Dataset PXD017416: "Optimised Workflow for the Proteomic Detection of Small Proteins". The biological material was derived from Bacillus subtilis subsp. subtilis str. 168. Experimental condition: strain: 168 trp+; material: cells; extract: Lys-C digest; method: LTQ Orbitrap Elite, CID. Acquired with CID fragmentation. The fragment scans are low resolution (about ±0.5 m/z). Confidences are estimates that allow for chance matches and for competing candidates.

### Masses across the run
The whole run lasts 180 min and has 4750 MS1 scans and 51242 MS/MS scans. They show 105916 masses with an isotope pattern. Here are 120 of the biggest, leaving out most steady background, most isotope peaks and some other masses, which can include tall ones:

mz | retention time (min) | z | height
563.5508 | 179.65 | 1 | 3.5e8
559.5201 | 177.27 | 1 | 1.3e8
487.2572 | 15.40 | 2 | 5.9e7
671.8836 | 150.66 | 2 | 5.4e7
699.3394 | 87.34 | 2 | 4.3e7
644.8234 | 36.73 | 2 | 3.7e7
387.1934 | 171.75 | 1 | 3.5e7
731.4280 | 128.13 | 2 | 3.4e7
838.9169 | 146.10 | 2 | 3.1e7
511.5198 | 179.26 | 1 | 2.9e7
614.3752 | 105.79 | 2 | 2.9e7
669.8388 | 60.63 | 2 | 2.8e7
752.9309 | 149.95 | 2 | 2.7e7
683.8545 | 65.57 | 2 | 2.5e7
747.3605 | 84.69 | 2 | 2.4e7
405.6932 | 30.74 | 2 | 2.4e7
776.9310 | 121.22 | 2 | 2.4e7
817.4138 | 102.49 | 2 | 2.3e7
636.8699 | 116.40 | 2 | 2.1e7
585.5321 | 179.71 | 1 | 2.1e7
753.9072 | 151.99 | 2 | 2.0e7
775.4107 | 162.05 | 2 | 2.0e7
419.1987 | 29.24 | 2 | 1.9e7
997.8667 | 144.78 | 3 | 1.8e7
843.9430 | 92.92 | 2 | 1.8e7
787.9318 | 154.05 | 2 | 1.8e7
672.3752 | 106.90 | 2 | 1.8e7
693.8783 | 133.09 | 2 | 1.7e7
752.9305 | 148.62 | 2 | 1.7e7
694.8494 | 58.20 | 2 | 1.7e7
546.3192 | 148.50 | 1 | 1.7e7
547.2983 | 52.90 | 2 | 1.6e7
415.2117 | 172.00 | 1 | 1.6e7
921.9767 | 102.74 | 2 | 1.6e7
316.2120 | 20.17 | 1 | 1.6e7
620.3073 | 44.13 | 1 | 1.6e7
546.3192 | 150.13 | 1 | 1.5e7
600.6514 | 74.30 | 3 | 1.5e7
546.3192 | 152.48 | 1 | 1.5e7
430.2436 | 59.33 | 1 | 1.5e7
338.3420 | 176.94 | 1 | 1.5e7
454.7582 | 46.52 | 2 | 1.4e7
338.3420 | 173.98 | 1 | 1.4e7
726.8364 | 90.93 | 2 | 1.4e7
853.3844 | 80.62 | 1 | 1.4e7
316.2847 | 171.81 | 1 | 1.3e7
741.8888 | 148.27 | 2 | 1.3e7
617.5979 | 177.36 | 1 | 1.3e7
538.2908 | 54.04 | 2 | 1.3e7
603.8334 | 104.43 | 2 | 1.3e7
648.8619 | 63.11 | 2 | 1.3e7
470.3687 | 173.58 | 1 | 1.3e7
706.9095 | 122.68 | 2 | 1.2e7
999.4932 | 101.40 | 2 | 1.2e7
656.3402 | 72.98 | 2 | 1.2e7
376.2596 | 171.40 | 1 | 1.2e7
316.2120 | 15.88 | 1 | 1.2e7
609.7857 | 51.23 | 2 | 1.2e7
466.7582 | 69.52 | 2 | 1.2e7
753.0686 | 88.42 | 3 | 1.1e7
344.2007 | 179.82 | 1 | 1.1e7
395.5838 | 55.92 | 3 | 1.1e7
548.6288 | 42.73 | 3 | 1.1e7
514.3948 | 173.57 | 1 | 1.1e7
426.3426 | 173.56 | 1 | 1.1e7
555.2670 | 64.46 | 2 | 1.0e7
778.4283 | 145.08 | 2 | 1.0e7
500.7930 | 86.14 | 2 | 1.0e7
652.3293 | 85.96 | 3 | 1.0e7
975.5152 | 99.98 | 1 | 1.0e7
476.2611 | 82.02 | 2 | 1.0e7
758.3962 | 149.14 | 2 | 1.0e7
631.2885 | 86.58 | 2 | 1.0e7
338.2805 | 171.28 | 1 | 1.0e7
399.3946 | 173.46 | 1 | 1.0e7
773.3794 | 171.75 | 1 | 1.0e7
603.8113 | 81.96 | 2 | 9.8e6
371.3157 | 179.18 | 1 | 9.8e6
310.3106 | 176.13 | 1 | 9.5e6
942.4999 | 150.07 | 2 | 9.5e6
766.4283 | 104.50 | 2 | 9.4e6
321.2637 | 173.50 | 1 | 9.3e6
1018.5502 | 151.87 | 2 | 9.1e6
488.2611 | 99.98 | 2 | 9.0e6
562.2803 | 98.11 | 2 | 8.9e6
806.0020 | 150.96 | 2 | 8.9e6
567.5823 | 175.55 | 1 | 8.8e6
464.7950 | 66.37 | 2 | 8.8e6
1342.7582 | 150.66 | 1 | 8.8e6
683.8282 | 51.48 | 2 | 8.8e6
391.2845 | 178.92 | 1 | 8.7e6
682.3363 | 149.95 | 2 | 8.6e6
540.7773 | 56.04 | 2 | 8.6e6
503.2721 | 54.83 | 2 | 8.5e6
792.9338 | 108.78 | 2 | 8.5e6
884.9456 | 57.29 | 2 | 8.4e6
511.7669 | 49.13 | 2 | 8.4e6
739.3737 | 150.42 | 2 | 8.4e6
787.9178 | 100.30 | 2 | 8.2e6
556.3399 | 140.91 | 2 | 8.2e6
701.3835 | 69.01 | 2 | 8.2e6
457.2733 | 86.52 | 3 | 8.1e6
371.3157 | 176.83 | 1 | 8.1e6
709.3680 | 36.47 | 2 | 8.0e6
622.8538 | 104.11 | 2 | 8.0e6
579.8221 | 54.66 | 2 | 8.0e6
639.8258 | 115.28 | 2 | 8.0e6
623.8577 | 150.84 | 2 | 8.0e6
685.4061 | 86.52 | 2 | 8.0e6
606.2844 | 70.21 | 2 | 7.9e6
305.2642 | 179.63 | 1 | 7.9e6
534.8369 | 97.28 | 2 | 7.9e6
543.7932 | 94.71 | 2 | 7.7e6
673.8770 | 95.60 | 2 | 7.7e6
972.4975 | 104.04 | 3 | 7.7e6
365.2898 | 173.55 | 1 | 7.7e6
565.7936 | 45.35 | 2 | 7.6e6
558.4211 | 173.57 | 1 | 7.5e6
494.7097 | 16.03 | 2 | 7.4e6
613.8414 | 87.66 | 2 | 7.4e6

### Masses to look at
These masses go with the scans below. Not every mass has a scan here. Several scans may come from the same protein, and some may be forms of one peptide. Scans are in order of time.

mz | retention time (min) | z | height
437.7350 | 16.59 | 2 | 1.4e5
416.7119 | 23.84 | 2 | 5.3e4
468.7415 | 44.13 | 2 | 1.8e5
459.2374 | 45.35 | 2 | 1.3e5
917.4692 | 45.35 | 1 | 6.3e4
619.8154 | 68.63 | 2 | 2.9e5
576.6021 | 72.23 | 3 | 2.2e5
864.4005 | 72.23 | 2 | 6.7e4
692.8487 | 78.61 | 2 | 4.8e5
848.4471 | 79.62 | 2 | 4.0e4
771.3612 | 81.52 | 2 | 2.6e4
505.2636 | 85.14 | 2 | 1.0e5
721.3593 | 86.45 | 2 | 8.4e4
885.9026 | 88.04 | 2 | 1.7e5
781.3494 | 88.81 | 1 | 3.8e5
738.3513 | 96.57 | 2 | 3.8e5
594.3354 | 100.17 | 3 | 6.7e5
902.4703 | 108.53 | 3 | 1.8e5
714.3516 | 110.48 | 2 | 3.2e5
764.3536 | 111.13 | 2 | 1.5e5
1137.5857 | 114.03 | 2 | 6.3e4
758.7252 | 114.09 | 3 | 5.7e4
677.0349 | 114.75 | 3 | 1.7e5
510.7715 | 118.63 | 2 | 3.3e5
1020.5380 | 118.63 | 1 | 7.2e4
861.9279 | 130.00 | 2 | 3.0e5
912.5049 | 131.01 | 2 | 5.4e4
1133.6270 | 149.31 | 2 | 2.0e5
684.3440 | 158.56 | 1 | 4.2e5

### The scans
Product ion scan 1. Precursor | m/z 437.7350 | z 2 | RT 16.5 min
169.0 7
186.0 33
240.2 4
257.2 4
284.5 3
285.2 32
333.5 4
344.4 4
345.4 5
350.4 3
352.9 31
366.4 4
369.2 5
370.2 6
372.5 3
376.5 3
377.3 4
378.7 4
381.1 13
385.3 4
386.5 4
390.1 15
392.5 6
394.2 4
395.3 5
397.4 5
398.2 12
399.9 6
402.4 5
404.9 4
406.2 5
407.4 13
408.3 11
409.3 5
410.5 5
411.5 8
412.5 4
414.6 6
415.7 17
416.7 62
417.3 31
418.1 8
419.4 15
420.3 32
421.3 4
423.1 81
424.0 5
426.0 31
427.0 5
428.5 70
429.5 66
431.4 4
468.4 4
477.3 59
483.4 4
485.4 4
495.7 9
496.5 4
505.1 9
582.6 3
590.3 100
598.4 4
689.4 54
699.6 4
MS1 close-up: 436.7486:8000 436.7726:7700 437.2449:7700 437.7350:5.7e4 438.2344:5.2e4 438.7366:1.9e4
Annotation: 390.1 y4; 477.3 y5 +S; 590.3 y6 +L; 689.4 y7 +V; 186.0 b2 +AN; 285.2 b3 +V; 398.2 b4 +L; 485.4 b5 +S; 169.0 b2-NH3; 257.2 a3; 428.5 prec-H2O^2
Peptide matches:
#1 ANVLSGGEK (prob. 0.99)
From: Uncharacterized ABC transporter ATP-binding protein YkpA (ykpA, O31716)

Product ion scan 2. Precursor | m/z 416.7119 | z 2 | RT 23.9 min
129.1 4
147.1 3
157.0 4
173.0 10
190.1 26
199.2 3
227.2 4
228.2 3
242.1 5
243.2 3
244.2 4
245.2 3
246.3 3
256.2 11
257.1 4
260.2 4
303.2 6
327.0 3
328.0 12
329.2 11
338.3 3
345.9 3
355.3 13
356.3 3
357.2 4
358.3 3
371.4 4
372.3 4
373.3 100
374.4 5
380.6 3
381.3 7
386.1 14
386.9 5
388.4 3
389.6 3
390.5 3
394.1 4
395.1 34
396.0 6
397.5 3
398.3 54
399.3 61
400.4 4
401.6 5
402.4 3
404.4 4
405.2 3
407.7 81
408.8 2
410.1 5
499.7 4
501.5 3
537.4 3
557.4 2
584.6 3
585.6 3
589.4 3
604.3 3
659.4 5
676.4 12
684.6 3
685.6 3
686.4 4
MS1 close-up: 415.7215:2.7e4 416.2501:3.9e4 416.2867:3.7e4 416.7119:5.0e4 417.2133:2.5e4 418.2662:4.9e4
Annotation: 147.1 y1 +K; 676.4 y6; 157.0 b1 +(+43.01)-L; 686.4 b6; 355.3 b3-NH3; 407.7 prec-H2O^2; 356.3 b3-NH3+i
Peptide matches:
#1 (+43.01)-LSQEANK (prob. 0.40)
#2 GGENAGSLK (prob. 0.05)
#3 another sequence or form (prob. 0.55)
The evidence is split between these peptides.
From: Uncharacterized ABC transporter ATP-binding protein YkpA (ykpA, O31716), if the peptide is right

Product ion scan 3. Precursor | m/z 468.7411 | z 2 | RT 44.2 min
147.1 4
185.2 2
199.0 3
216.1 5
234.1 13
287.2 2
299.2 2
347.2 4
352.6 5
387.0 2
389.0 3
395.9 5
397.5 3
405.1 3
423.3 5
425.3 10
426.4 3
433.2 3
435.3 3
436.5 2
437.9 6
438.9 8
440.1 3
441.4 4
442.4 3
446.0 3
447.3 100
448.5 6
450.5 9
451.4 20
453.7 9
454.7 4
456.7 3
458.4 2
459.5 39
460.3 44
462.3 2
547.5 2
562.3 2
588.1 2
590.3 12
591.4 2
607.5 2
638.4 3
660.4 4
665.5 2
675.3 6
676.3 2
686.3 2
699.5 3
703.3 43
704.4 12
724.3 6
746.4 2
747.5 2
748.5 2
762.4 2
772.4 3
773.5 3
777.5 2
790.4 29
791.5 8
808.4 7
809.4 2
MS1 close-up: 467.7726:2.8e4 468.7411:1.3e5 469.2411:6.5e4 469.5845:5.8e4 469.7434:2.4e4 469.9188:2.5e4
Annotation: 147.1 y1 +K; 234.1 y2 +S; 347.2 y3 +L; 638.4 y5 +C(+57.02)M; 299.2 b2 +(+43.01)-VR; 590.3 b4 +C(+57.02)M; 703.3 b5 +L; 790.4 b6 +S; 777.5 y6-NH3; 686.3 b5-NH3; 772.4 b6-H2O; 562.3 a4; 675.3 a5; 762.4 a6; 459.5 prec-H2O^2; 591.4 b4+i; 704.4 b5+i; 791.5 b6+i
Peptide matches:
#1 (+43.01)-VRC(+57.02)MLSK (prob. 0.90)
From: Uncharacterized ABC transporter ATP-binding protein YkpA (ykpA, O31716)

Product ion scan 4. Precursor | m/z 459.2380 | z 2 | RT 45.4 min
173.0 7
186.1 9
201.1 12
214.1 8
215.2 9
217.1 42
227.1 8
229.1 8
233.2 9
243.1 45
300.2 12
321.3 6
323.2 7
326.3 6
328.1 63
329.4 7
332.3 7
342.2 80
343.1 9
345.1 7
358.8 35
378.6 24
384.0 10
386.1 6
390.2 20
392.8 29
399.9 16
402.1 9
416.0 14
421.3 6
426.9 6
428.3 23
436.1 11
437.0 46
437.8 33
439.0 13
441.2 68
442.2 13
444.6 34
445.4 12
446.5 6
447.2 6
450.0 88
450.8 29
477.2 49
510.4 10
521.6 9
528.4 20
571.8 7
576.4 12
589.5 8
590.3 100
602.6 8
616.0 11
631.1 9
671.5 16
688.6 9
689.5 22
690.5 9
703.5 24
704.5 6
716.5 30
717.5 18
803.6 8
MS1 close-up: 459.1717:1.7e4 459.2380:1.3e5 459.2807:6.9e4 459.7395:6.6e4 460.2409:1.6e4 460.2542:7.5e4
Against scan 1, this peptide measures about 43.01 Da heavier. Recurring here: that scan's y4, y5 and y6. Shifted by that mass: scan 1's b2 to 229.1, b3 to 328.1, b4 to 441.2, b5 to 528.4.
Annotation: 390.2 y4; 477.2 y5 +S; 590.3 y6 +L; 803.6 y8 +NV; 229.1 b2 +(+43.01)-AN; 328.1 b3 +V; 441.2 b4 +L; 528.4 b5 +S; 201.1 a2; 300.2 a3; 450.0 prec-H2O^2; 442.2 b4+i
Peptide matches:
#1 (+43.01)-ANVLSGGEK (prob. 0.90)
From: Uncharacterized ABC transporter ATP-binding protein YkpA (ykpA, O31716)

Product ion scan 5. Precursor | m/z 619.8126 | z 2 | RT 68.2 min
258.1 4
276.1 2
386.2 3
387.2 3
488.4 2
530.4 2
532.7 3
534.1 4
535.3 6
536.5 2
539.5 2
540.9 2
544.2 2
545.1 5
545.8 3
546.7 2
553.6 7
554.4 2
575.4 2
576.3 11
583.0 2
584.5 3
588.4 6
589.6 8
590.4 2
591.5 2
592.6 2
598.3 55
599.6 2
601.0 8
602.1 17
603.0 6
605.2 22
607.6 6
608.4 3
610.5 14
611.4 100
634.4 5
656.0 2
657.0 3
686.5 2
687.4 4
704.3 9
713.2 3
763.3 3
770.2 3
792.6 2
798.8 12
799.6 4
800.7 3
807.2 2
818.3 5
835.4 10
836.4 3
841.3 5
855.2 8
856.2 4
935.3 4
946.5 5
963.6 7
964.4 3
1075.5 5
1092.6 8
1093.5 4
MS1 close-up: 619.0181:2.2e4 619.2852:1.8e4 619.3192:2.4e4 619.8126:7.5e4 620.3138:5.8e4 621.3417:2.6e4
Annotation: 276.1 y2 +EK; 535.3 y4 +MQ; 634.4 y5 +V; 763.3 y6 +E; 605.2 b4; 704.3 b5 +V; 835.4 b6 +M; 963.6 b7 +Q; 1092.6 b8 +E; 386.2 y3-H2O; 387.2 y3-NH3; 588.4 b4-NH3; 686.5 b5-H2O; 687.4 b5-NH3; 818.3 b6-NH3; 946.5 b7-NH3; 1075.5 b8-NH3; 610.5 prec-H2O^2; 836.4 b6+i; 964.4 b7+i; 1093.5 b8+i
Peptide matches:
#1 (+43.01)-RLYEVMQEK (prob. 0.80)
#2 another sequence or form (prob. 0.20)
From: Uncharacterized ABC transporter ATP-binding protein YkpA (ykpA, O31716), if the peptide is right

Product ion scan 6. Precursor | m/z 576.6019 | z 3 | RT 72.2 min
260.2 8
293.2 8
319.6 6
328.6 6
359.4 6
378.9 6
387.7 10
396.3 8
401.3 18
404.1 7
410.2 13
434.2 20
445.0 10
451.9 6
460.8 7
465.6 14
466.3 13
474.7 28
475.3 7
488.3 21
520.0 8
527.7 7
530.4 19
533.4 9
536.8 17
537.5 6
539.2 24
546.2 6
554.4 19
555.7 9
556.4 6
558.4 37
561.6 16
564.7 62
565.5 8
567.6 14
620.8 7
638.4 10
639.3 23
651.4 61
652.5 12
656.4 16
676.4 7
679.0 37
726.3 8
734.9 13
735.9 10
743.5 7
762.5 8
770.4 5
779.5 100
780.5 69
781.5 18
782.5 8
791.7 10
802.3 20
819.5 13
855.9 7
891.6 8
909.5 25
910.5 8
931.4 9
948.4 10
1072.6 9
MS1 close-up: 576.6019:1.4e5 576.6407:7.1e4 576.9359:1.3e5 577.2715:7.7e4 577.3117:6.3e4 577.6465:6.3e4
Annotation: 260.2 y2 +LK; 359.4 y3 +V; 488.3 y4 +E; 651.4 y5 +Y; 909.5 y7 +EE; 1072.6 y8 +Y; 536.8 y8^2; 743.5 y11^2 +HFE; 656.4 b5; 328.6 b5^2; 819.5 b6 +Y; 410.2 b6^2; 948.4 b7 +E; 474.7 b7^2; 539.2 b8^2 +E; 620.8 b9^2 +Y; 762.5 y6-H2O; 891.6 y7-H2O; 638.4 b5-H2O; 639.3 b5-NH3; 401.3 b6-H2O^2; 931.4 b7-NH3; 530.4 b8-H2O^2; 676.4 b10-H2O^2; 652.5 y5+i; 910.5 y7+i
Peptide matches:
#1 QNHFEYEEYEVLK (prob. 0.99)
From: Uncharacterized ABC transporter ATP-binding protein YkpA (ykpA, O31716)

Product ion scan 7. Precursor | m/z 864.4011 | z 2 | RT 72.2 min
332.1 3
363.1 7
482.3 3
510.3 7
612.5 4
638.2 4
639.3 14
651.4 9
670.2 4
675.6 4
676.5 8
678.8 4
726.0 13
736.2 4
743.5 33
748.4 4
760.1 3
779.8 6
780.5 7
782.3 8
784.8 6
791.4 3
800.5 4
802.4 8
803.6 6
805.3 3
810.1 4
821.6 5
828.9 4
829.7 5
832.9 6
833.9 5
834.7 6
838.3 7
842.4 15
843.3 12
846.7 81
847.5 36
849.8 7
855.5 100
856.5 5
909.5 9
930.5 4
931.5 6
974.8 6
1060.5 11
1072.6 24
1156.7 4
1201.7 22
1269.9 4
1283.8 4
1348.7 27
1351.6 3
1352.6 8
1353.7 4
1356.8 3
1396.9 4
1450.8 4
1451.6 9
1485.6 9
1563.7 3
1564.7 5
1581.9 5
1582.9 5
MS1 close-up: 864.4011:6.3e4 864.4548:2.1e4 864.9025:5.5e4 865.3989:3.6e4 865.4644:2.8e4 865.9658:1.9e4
Same neutral mass as scan 6, in a different charge state and at about the same time. The peaks in common include scan 6's y5, y7, y8 and y11^2.
Annotation: 651.4 y5; 780.5 y6 +E; 909.5 y7 +E; 1072.6 y8 +Y; 1201.7 y9 +E; 1348.7 y10 +F; 1485.6 y11 +H; 743.5 y11^2; 800.5 y12^2 +N; 363.1 b3-NH3; 510.3 b4-NH3; 638.2 b5-H2O; 639.3 b5-NH3; 802.4 b6-NH3; 930.5 b7-H2O; 931.5 b7-NH3; 1060.5 b8-NH3; 1351.6 b10-H2O; 1352.6 b10-NH3; 676.5 b10-H2O^2; 1451.6 b11-NH3; 726.0 b11-H2O^2; 1563.7 b12-H2O; 1564.7 b12-NH3; 855.5 prec-H2O^2; 1353.7 b10-NH3+i
Peptide matches:
#1 QNHFEYEEYEVLK (prob. 0.99)
From: Uncharacterized ABC transporter ATP-binding protein YkpA (ykpA, O31716)

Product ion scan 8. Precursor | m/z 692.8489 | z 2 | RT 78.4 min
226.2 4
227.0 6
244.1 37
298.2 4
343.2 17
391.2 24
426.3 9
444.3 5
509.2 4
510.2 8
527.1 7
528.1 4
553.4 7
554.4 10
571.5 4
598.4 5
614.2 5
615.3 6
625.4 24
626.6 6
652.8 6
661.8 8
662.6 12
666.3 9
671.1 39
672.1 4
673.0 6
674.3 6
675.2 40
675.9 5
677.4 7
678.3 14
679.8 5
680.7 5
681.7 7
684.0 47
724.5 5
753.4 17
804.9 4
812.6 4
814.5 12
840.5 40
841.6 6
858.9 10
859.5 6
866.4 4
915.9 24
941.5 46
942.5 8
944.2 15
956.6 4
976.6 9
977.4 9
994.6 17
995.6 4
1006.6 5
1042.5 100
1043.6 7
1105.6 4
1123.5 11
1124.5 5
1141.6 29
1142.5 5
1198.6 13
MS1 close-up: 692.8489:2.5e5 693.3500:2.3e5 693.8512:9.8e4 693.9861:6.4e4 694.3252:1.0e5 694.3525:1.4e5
Annotation: 391.2 y3 +FPK; 554.4 y4 +Y; 625.4 y5 +A; 753.4 y6 +Q; 840.5 y7 +S; 941.5 y8 +T; 1042.5 y9 +T; 1198.6 y11 +GV; 343.2 b3 +WGV; 444.3 b4 +T; 994.6 b9; 426.3 b4-H2O; 527.1 b5-H2O; 614.2 b6-H2O; 814.5 b8-NH3; 976.6 b9-H2O; 977.4 b9-NH3; 1123.5 b10-H2O; 244.1 b2 or y2; 1141.6 y10 or b10; 684.0 prec-H2O^2; 626.6 y5+i; 841.6 y7+i; 942.5 y8+i; 995.6 b9+i; 1043.6 y9+i
Peptide matches:
#1 WGVTTSQAYFPK (prob. 0.99)
From: Uncharacterized ABC transporter ATP-binding protein YkpA (ykpA, O31716)

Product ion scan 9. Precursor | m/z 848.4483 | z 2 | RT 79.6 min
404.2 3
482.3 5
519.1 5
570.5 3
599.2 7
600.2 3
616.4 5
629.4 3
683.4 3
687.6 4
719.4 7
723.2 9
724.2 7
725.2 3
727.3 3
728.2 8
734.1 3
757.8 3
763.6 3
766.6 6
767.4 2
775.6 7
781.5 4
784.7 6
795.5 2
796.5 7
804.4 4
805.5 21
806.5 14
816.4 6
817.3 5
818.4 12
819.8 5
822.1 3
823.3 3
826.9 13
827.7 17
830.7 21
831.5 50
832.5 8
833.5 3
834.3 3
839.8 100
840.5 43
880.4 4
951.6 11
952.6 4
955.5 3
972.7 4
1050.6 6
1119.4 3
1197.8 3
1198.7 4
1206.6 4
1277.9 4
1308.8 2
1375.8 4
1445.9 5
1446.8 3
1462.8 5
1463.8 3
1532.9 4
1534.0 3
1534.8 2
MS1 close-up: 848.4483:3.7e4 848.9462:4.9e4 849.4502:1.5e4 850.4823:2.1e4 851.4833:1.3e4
Annotation: 880.4 y8; 951.6 y9 +A; 1050.6 y10 +V; 1197.8 y11 +F; 728.2 y13^2 +QE; 816.4 b7; 972.7 b8 +R; 1206.6 b10 +FS; 1277.9 b11 +A; 1462.8 b13 +NA; 1308.8 y12-H2O; 482.3 b4-NH3; 629.4 b5-NH3; 955.5 b8-NH3; 1532.9 b14-NH3; 839.8 prec-H2O^2; 952.6 y9+i; 1463.8 b13+i; 1534.0 b14-NH3+i
Peptide matches:
#1 QLQEFVARFSANASK (prob. 0.99)
From: Uncharacterized ABC transporter ATP-binding protein YkpA (ykpA, O31716)

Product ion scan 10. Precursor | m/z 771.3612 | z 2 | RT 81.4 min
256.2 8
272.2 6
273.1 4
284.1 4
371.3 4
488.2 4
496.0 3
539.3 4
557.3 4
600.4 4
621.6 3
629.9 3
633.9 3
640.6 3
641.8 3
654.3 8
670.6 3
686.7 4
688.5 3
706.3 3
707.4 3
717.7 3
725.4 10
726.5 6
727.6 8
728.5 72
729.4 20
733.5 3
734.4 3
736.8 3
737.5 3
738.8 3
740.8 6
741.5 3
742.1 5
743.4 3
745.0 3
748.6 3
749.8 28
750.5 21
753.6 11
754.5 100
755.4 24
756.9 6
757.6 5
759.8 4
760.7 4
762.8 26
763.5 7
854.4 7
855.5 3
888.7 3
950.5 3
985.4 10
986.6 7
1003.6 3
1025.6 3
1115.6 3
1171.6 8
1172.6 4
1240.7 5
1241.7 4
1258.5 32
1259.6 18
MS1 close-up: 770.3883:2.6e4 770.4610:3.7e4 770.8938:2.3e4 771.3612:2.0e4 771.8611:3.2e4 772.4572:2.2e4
Annotation: 654.3 y6; 725.4 y7 +A; 854.4 y8 +E; 985.4 y9 +M; 1171.6 y11 +GE; 1258.5 y12 +S; 629.9 y12^2; 371.3 b3 +(+57.02)-IIS; 557.3 b5 +GE; 688.5 b6 +M; 256.2 a2; 726.5 y7+i; 855.5 y8+i; 1172.6 y11+i; 1259.6 y12+i
Peptide matches:
#1 (+57.02)-IISGEMEADSGTFK (prob. 0.85)
#2 another sequence or form (prob. 0.15)
From: Uncharacterized ABC transporter ATP-binding protein YkpA (ykpA, O31716)

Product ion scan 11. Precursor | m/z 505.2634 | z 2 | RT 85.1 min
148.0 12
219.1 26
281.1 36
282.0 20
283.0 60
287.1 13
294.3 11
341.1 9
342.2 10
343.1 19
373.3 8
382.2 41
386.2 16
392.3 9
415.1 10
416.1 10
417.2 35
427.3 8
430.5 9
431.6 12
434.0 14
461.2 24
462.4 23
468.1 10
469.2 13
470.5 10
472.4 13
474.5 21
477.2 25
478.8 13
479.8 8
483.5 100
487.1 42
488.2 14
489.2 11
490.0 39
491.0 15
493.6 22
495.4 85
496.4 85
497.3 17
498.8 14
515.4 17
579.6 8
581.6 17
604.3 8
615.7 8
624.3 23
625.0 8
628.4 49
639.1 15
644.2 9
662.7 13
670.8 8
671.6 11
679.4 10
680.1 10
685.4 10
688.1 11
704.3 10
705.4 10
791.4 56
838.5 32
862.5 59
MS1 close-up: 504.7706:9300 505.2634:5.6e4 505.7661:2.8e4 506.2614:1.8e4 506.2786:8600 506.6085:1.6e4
Annotation: 148.0 y1 +E; 219.1 y2 +A; 382.2 y3 +Y; 495.4 y4 +L; 624.3 y5 +E; 838.5 y7 +LT; 386.2 b3 +K(+43.01)LT; 515.4 b4 +E; 628.4 b5 +L; 791.4 b6 +Y; 862.5 b7 +A; 477.2 y4-H2O
Peptide matches:
#1 K(+43.01)LTELYAE (prob. 0.60)
#2 (+43.01)-KLTELYAE (prob. 0.30)
#3 another sequence or form (prob. 0.10)
These differ only in where the modification sits.
From: Uncharacterized ABC transporter ATP-binding protein YkpA (ykpA, O31716)

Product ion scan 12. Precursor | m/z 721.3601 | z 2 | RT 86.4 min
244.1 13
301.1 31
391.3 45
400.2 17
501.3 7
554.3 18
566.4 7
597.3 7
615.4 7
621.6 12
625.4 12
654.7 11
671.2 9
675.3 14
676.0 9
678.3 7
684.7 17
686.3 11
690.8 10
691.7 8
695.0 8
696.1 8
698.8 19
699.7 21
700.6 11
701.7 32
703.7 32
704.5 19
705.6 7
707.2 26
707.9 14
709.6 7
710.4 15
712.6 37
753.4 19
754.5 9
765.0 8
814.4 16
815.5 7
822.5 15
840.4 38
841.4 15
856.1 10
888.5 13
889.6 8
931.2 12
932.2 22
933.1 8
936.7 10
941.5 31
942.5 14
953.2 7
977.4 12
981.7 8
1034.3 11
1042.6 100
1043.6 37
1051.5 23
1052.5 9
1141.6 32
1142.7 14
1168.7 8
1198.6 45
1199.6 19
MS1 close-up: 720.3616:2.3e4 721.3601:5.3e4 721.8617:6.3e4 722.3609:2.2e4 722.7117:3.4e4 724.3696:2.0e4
Compared with scan 8, the neutral mass is about 57.02 Da heavier. Recurring here: that scan's y3, y4, y5, y6, y7, y8, y9 and y11. Shifted by that mass: that scan's b3 to 400.2, b4 to 501.3, b9 to 1051.5.
Annotation: 391.3 y3 +FPK; 554.3 y4 +Y; 625.4 y5 +A; 753.4 y6 +Q; 840.4 y7 +S; 941.5 y8 +T; 1042.6 y9 +T; 1141.6 y10 +V; 1198.6 y11 +G; 301.1 b2 +(+57.02)-WG; 400.2 b3 +V; 501.3 b4 +T; 888.5 b8; 1051.5 b9 +Y; 671.2 b6-H2O; 244.1 b1 or y2; 712.6 prec-H2O^2; 754.5 y6+i; 841.4 y7+i; 889.6 b8+i; 942.5 y8+i; 1043.6 y9+i; 1052.5 b9+i; 1142.7 y10+i; 1199.6 y11+i
Peptide matches:
#1 (+57.02)-WGVTTSQAYFPK (prob. 0.70)
#2 another sequence or form (prob. 0.30)
From: Uncharacterized ABC transporter ATP-binding protein YkpA (ykpA, O31716), if the peptide is right

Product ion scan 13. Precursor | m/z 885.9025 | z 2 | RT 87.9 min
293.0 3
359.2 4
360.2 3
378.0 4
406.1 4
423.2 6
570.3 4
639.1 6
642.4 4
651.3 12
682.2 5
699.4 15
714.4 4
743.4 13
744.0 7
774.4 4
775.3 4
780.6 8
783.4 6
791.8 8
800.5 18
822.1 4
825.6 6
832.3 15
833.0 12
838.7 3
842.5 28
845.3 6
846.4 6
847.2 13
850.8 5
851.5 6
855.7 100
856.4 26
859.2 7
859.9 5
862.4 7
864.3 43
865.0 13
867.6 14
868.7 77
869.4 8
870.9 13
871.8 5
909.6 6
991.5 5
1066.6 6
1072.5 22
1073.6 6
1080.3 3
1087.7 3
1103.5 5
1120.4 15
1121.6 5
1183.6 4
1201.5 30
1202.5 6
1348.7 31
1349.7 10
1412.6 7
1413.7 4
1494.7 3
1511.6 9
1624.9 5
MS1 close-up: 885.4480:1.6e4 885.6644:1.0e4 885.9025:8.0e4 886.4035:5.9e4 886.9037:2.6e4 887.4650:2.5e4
Compared with scan 7, the neutral mass is about 43.00 Da heavier. Shared peaks include that scan's y5, y7, y8, y9, y10, y11^2 and y12^2.
Annotation: 359.2 y3 +VLK; 651.3 y5 +YE; 909.6 y7 +EE; 1072.5 y8 +Y; 1201.5 y9 +E; 1348.7 y10 +F; 743.4 y11^2 +H; 800.5 y12^2 +N; 423.2 b3 +(+43.01)-QNH; 570.3 b4 +F; 699.4 b5 +E; 862.4 b6 +Y; 991.5 b7 +E; 1120.4 b8 +E; 1412.6 b10 +YE; 1511.6 b11 +V; 1624.9 b12 +L; 1183.6 y9-H2O; 406.1 b3-NH3; 682.2 b5-NH3; 845.3 b6-NH3; 1103.5 b8-NH3; 1494.7 b11-NH3; 1073.6 y8+i; 1121.6 b8+i; 1202.5 y9+i; 1349.7 y10+i; 1413.7 b10+i
Peptide matches:
#1 (+43.01)-QNHFEYEEYEVLK (prob. 0.85)
#2 another sequence or form (prob. 0.15)
From: Uncharacterized ABC transporter ATP-binding protein YkpA (ykpA, O31716)

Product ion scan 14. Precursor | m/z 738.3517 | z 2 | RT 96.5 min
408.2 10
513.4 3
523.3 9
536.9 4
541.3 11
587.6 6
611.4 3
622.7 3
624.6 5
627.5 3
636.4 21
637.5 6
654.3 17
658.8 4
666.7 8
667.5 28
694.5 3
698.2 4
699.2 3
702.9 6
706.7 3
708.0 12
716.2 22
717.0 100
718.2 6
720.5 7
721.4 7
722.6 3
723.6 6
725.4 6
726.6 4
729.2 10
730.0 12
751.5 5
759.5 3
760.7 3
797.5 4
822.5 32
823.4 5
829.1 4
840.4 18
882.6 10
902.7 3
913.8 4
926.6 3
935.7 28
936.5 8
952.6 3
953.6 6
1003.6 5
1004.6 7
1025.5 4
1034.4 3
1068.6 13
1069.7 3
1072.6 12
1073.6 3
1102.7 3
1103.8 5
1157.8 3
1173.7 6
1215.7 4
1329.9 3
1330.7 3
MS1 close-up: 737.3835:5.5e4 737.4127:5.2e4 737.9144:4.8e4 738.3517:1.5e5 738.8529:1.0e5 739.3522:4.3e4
Annotation: 408.2 y3 +FNK; 636.4 y5 +LD; 751.5 y6 +D; 822.5 y7 +A; 935.7 y8 +I; 1072.6 y9 +H; 536.9 y9^2; 1173.7 y10 +T; 667.5 y11^2 +C(+57.02); 541.3 b4; 654.3 b5 +I; 725.4 b6 +A; 840.4 b7 +D; 953.6 b8 +L; 1068.6 b9 +D; 1215.7 b10 +F; 523.3 y4 or b4-H2O; 729.2 prec-H2O^2; 637.5 y5+i; 823.4 y7+i; 936.5 y8+i; 1069.7 b9+i; 1073.6 y9+i
Peptide matches:
#1 (+43.01)-VC(+57.02)THIADLDFNK (prob. 0.85)
#2 another sequence or form (prob. 0.15)
From: Uncharacterized ABC transporter ATP-binding protein YkpA (ykpA, O31716)

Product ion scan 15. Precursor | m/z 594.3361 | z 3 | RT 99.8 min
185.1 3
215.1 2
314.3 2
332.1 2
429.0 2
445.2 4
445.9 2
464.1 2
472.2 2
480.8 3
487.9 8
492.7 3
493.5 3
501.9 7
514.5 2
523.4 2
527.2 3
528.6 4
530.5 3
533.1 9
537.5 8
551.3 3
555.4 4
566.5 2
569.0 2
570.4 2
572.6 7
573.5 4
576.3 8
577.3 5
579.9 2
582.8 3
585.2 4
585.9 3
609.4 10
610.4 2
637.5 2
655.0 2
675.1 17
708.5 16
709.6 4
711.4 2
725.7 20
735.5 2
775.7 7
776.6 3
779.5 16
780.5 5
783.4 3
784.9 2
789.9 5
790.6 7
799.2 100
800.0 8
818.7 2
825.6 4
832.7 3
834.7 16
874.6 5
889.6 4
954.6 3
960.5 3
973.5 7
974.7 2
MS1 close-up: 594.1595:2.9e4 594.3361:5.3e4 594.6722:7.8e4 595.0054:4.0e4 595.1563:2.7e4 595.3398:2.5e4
Annotation: 609.4 y5; 708.5 y6 +V; 779.5 y7 +A; 675.1 y12^2; 725.7 y13^2 +T; 799.2 y14^2 +F; 533.1 y14^3; 834.7 y15^2 +A; 185.1 b2 +IA; 889.6 b8; 501.9 b9^2 +L; 537.5 b10^2 +A; 314.3 b3-H2O; 610.4 y5+i; 709.6 y6+i; 780.5 y7+i
Peptide matches:
#1 IAFTGRNELAVTTLFK (prob. 0.99)
From: Uncharacterized ABC transporter ATP-binding protein YkpA (ykpA, O31716)

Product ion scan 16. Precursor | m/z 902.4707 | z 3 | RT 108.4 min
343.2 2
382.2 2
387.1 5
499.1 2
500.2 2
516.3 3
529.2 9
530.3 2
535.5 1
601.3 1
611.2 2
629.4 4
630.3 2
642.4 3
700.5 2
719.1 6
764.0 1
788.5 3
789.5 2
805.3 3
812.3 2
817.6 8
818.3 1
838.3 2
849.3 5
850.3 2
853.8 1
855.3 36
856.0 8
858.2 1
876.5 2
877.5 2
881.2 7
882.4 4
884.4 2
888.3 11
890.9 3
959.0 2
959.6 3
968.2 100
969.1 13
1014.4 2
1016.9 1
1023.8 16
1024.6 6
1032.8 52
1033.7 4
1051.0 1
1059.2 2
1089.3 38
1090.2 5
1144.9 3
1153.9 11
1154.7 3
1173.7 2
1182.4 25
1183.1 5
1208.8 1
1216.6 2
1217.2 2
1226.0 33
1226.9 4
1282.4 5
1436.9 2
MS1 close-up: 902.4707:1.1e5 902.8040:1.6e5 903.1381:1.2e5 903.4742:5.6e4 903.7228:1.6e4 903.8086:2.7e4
Annotation: 1436.9 y13; 719.1 y13^2; 805.3 y15^2 +GD; 968.2 y18^2 +PQT; 1032.8 y19^2 +E; 1089.3 y20^2 +I; 1153.9 y21^2 +E; 1182.4 y22^2 +G; 788.5 y22^3; 1226.0 y23^2 +S; 817.6 y23^3; 1282.4 y24^2 +L; 529.2 b5; 642.4 b6 +I; 959.0 y18-H2O^2; 1023.8 y19-H2O^2; 382.2 b4-H2O; 855.3 y24^3 or y16^2; 530.3 b5+i
Peptide matches:
#1 (+43.01)-VLSGEIEPQTGDVHMSPGERLAVLK (prob. 0.90)
From: Uncharacterized ABC transporter ATP-binding protein YkpA (ykpA, O31716)

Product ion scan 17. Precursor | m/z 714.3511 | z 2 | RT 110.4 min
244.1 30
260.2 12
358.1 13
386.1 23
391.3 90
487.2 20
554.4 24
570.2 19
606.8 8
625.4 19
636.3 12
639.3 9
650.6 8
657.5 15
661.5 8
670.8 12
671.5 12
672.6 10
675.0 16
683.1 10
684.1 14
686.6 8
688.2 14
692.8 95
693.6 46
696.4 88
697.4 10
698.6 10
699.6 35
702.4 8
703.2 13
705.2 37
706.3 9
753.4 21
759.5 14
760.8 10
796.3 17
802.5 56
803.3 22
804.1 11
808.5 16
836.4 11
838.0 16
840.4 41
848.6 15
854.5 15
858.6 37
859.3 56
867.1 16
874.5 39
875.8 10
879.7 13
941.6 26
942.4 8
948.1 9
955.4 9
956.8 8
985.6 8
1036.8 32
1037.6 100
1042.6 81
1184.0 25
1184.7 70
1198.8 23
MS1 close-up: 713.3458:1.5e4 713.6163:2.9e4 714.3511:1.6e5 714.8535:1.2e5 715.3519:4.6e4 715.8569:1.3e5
Relative to scan 8, this peptide measures about 43.00 Da heavier. The peaks in common include scan 8's y3, y4, y5, y6, y7, y8, y9 and y11. Shifted by that mass: scan 8's b3 to 386.1, b4 to 487.2, b9 to 1037.6.
Annotation: 244.1 y2 +PK; 391.3 y3 +F; 554.4 y4 +Y; 625.4 y5 +A; 753.4 y6 +Q; 840.4 y7 +S; 941.6 y8 +T; 1042.6 y9 +T; 1198.8 y11 +GV; 386.1 b3 +(+43.01)-WGV; 487.2 b4 +T; 874.5 b8; 1037.6 b9 +Y; 1184.7 b10 +F; 570.2 b5-H2O; 358.1 a3; 705.2 prec-H2O^2
Peptide matches:
#1 (+43.01)-WGVTTSQAYFPK (prob. 0.90)
From: Uncharacterized ABC transporter ATP-binding protein YkpA (ykpA, O31716)

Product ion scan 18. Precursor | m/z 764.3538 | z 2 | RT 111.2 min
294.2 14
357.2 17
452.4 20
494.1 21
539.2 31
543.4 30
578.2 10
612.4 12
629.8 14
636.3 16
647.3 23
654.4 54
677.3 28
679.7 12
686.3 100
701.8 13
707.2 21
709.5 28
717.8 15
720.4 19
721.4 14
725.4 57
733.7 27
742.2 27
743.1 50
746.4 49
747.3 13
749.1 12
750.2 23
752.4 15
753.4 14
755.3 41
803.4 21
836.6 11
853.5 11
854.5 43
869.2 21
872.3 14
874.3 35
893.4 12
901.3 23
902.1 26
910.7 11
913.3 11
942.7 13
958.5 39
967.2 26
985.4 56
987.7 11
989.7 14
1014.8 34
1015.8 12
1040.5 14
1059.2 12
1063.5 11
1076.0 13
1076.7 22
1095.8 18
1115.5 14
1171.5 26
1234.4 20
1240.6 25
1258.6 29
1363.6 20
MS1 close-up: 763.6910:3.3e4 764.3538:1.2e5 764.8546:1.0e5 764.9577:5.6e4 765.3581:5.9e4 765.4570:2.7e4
Relative to scan 10, this peptide measures about 14.01 Da lighter. Recurring here: that scan's y6, y7, y8, y9, y11, y12 and y12^2. Moved by the same mass: scan 10's b3 to 357.2, b5 to 543.4.
Annotation: 294.2 y2 +FK; 452.4 y4 +GT; 539.2 y5 +S; 654.4 y6 +D; 725.4 y7 +A; 854.5 y8 +E; 985.4 y9 +M; 1171.5 y11 +GE; 1258.6 y12 +S; 629.8 y12^2; 686.3 y13^2 +I; 357.2 b3 +(+43.01)-IIS; 543.4 b5 +GE; 803.4 b7 +ME; 636.3 y6-H2O; 1115.5 b11-H2O; 1363.6 b13-H2O; 755.3 prec-H2O^2
Peptide matches:
#1 (+43.01)-IISGEMEADSGTFK (prob. 0.90)
From: Uncharacterized ABC transporter ATP-binding protein YkpA (ykpA, O31716)

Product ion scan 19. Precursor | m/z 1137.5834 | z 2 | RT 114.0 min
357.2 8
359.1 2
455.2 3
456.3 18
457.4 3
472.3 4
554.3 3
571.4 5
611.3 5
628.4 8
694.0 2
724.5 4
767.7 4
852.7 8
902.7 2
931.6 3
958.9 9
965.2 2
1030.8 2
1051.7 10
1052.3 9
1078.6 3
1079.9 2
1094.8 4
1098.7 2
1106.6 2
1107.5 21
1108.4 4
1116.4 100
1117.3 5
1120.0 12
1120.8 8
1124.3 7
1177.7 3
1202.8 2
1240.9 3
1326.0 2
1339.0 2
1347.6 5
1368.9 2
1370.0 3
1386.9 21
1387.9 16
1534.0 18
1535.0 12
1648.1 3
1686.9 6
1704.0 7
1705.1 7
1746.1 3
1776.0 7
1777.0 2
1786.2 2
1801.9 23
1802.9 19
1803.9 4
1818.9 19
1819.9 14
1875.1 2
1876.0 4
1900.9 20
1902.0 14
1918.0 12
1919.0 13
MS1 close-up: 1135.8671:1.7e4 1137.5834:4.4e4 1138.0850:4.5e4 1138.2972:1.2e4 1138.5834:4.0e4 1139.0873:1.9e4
Annotation: 357.2 y3 +PLK; 456.3 y4 +V; 1202.8 y11; 1534.0 y14 +FPS; 767.7 y14^2; 958.9 y18^2; 1051.7 y20^2 +GE; 359.1 b3 +(+43.01)-EGE; 472.3 b4 +I; 628.4 b6 +VG; 1818.9 b17; 1918.0 b18 +V; 455.2 b4-NH3; 1801.9 b17-NH3; 1900.9 b18-NH3; 852.7 y16^2 or b16^2; 1386.9 y13 or b13; 457.4 y4+i; 1535.0 y14+i; 1819.9 b17+i; 1902.0 b18-NH3+i; 1919.0 b18+i
Peptide matches:
#1 (+43.01)-EGEIVGIFPSGTRTSEDVPLK (prob. 0.85)
#2 another sequence or form (prob. 0.15)
From: 1-acyl-sn-glycerol-3-phosphate acyltransferase (plsC, O07584)

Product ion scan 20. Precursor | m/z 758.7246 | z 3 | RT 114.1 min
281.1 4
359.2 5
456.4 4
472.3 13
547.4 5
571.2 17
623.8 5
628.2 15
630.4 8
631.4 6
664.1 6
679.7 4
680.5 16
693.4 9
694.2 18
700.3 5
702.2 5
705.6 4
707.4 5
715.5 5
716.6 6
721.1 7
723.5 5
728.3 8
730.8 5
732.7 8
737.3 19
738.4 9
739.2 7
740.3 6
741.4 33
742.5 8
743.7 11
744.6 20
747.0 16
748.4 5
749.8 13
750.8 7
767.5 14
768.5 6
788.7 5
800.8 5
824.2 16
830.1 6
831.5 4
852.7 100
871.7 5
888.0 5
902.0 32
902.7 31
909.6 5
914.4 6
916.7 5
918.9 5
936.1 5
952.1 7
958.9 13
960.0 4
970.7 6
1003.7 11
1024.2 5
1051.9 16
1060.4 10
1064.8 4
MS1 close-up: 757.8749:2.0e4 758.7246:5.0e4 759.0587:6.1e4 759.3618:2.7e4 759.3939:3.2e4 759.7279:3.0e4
The same neutral mass as scan 19, in a different charge state and at about the same time. Shared peaks include that scan's b3, b4, b6, y4, y14^2, y18^2 and y20^2.
Annotation: 456.4 y4; 700.3 y6 +ED; 767.5 y14^2; 824.2 y15^2 +I; 902.0 y17^2 +VG; 958.9 y18^2 +I; 1051.9 y20^2 +GE; 359.2 b3 +(+43.01)-EGE; 472.3 b4 +I; 628.2 b6 +VG; 741.4 b7 +I; 744.6 b14^2; 571.2 y5 or b5; 694.2 y13^2 or b13^2; 852.7 y16^2 or b16^2; 742.5 b7+i
Peptide matches:
#1 (+43.01)-EGEIVGIFPSGTRTSEDVPLK (prob. 0.90)
From: 1-acyl-sn-glycerol-3-phosphate acyltransferase (plsC, O07584)

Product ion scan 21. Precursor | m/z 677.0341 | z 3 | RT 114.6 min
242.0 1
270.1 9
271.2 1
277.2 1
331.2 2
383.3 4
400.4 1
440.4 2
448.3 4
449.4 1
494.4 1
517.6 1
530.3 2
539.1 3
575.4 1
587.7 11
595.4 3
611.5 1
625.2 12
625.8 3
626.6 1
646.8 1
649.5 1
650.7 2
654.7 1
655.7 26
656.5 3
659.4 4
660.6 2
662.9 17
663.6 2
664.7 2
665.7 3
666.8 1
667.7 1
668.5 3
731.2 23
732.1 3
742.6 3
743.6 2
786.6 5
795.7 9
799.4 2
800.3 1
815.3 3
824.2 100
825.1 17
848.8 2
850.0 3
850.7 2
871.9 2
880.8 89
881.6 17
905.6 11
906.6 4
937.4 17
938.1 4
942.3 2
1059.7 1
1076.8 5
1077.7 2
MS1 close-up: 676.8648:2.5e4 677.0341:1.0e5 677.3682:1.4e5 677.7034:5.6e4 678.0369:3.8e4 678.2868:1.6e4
Annotation: 625.8 y11^2; 731.2 y13^2 +PL; 795.7 y14^2 +E; 824.2 y15^2 +G; 880.8 y16^2 +I; 587.7 y16^3; 937.4 y17^2 +I; 625.2 y17^3; 270.1 b2 +(+43.01)-LI; 383.3 b3 +I; 440.4 b4 +G; 850.0 b15^2
Peptide matches:
#1 (+43.01)-LIIGEPLHQADFAHLPSK (prob. 0.85)
#2 another sequence or form (prob. 0.15)
From: 1-acyl-sn-glycerol-3-phosphate acyltransferase (plsC, O07584)

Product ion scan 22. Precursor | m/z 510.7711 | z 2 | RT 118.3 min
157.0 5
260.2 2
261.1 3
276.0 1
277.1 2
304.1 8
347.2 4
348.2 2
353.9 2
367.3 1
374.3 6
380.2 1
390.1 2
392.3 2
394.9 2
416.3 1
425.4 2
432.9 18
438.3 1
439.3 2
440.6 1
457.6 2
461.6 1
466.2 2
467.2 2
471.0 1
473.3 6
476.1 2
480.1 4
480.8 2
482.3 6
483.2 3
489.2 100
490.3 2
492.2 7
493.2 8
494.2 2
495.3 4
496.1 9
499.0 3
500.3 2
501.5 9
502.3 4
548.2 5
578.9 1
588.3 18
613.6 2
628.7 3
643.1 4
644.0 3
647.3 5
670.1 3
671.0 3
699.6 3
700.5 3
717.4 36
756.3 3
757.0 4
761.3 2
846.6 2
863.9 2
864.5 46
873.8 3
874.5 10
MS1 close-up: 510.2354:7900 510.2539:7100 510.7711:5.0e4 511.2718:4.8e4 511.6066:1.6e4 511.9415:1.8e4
Annotation: 260.2 y2 +IK; 374.3 y3 +N; 473.3 y4 +V; 588.3 y5 +D; 717.4 y6 +E; 864.5 y7 +F; 432.9 y7^2; 157.0 b1 +(+43.01)-L; 304.1 b2 +F; 548.2 b4 +ED; 647.3 b5 +V; 874.5 b7 +NI; 501.5 prec-H2O^2
Peptide matches:
#1 (+43.01)-LFEDVNIK (prob. 0.85)
#2 another sequence or form (prob. 0.15)
From: Uncharacterized ABC transporter ATP-binding protein YkpA (ykpA, O31716)

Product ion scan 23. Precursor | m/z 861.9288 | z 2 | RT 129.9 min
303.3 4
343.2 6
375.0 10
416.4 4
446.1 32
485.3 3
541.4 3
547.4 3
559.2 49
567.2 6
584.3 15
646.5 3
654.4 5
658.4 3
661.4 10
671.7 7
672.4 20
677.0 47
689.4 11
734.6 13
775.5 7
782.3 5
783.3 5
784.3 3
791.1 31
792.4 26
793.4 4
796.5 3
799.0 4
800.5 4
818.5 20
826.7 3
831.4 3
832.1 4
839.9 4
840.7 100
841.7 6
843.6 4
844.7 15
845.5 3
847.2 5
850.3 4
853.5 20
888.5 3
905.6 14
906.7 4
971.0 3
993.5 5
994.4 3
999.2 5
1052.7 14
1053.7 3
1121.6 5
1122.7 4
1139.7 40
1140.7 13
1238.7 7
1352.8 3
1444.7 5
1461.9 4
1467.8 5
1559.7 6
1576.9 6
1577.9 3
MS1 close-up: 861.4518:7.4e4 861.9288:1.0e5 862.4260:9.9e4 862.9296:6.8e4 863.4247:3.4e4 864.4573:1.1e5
Annotation: 547.4 y4; 661.4 y5 +N; 792.4 y6 +M; 905.6 y7 +I; 1052.7 y8 +F; 1139.7 y9 +S; 1238.7 y10 +V; 1352.8 y11 +N; 677.0 y11^2; 1467.8 y12 +D; 734.6 y12^2; 791.1 y13^2 +L; 485.3 b4; 584.3 b5 +V; 818.5 b7 +SF; 1461.9 b12; 1576.9 b13 +D; 775.5 y6-NH3; 888.5 y7-NH3; 1121.6 y9-H2O; 654.4 b6-NH3; 800.5 b7-H2O; 1444.7 b12-NH3; 1559.7 b13-NH3; 343.2 a3; 793.4 y6+i; 906.7 y7+i; 1053.7 y8+i; 1140.7 y9+i; 1577.9 b13+i
Peptide matches:
#1 (+43.01)-VLDNVSFIMNREDK (prob. 0.90)
From: Uncharacterized ABC transporter ATP-binding protein YkpA (ykpA, O31716)

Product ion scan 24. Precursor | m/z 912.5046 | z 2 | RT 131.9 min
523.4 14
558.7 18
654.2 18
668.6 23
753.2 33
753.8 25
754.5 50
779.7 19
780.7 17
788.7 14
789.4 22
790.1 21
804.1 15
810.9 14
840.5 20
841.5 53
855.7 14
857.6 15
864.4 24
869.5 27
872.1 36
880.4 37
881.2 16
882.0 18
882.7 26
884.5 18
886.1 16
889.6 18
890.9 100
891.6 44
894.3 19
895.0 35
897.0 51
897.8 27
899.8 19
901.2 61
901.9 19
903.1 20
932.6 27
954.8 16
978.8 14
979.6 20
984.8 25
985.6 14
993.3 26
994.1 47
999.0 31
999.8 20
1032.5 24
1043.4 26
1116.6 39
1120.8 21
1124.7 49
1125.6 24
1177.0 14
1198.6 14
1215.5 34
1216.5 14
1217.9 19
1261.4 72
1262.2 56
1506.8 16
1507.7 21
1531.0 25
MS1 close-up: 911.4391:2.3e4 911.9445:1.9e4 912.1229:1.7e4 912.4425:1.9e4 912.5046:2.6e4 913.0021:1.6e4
Annotation: no ion series assigned
Peptide matches: unidentified

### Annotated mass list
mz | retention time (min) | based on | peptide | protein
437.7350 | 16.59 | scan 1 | ANVLSGGEK | ykpA
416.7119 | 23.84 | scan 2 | (+43.01)-LSQEANK (only a guess) | ykpA, if the peptide is right
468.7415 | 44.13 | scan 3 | (+43.01)-VRC(+57.02)MLSK | ykpA
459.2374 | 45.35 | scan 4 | (+43.01)-ANVLSGGEK | ykpA
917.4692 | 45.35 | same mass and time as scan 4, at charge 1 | (+43.01)-ANVLSGGEK | ykpA
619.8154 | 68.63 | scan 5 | (+43.01)-RLYEVMQEK (uncertain) | ykpA, if the peptide is right
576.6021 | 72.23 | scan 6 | QNHFEYEEYEVLK | ykpA
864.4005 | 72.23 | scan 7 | QNHFEYEEYEVLK | ykpA
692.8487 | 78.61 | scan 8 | WGVTTSQAYFPK | ykpA
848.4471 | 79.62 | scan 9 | QLQEFVARFSANASK | ykpA
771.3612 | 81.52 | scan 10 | (+57.02)-IISGEMEADSGTFK | ykpA
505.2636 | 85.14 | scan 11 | K(+43.01)LTELYAE (site uncertain) | ykpA
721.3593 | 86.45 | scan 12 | (+57.02)-WGVTTSQAYFPK (uncertain) | ykpA, if the peptide is right
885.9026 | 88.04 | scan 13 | (+43.01)-QNHFEYEEYEVLK | ykpA
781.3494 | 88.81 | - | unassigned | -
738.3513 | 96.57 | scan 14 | (+43.01)-VC(+57.02)THIADLDFNK | ykpA
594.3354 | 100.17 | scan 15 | IAFTGRNELAVTTLFK | ykpA
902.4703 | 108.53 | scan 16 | (+43.01)-VLSGEIEPQTGDVHMSPGERLAVLK | ykpA
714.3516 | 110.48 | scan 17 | (+43.01)-WGVTTSQAYFPK | ykpA
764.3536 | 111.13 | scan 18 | (+43.01)-IISGEMEADSGTFK | ykpA
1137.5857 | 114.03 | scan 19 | (+43.01)-EGEIVGIFPSGTRTSEDVPLK | plsC
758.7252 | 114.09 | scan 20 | (+43.01)-EGEIVGIFPSGTRTSEDVPLK | plsC
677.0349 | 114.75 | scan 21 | (+43.01)-LIIGEPLHQADFAHLPSK | plsC
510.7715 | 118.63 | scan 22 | (+43.01)-LFEDVNIK | ykpA
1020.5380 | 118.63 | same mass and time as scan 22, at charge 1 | (+43.01)-LFEDVNIK | ykpA
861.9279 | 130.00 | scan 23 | (+43.01)-VLDNVSFIMNREDK | ykpA
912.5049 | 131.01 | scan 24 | unassigned | -
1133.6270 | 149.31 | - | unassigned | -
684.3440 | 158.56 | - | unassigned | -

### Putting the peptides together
- Scans 1, 3, 4, 6, 7, 8, 9, 10, 11, 13, 14, 15, 16, 17, 18, 22 and 23: 12 peptides of Uncharacterized ABC transporter ATP-binding protein YkpA (ykpA, O31716). These scans cover residues 16-23, 46-83, 218-229, 264-278, 334-389, 437-452 and 533-540 of its 540 residues. Scans 2, 5 and 12 may belong here too.
- Scans 19, 20 and 21: 2 peptides of 1-acyl-sn-glycerol-3-phosphate acyltransferase (plsC, O07584). These scans cover residues 102-122 and 158-175 of its 199 residues.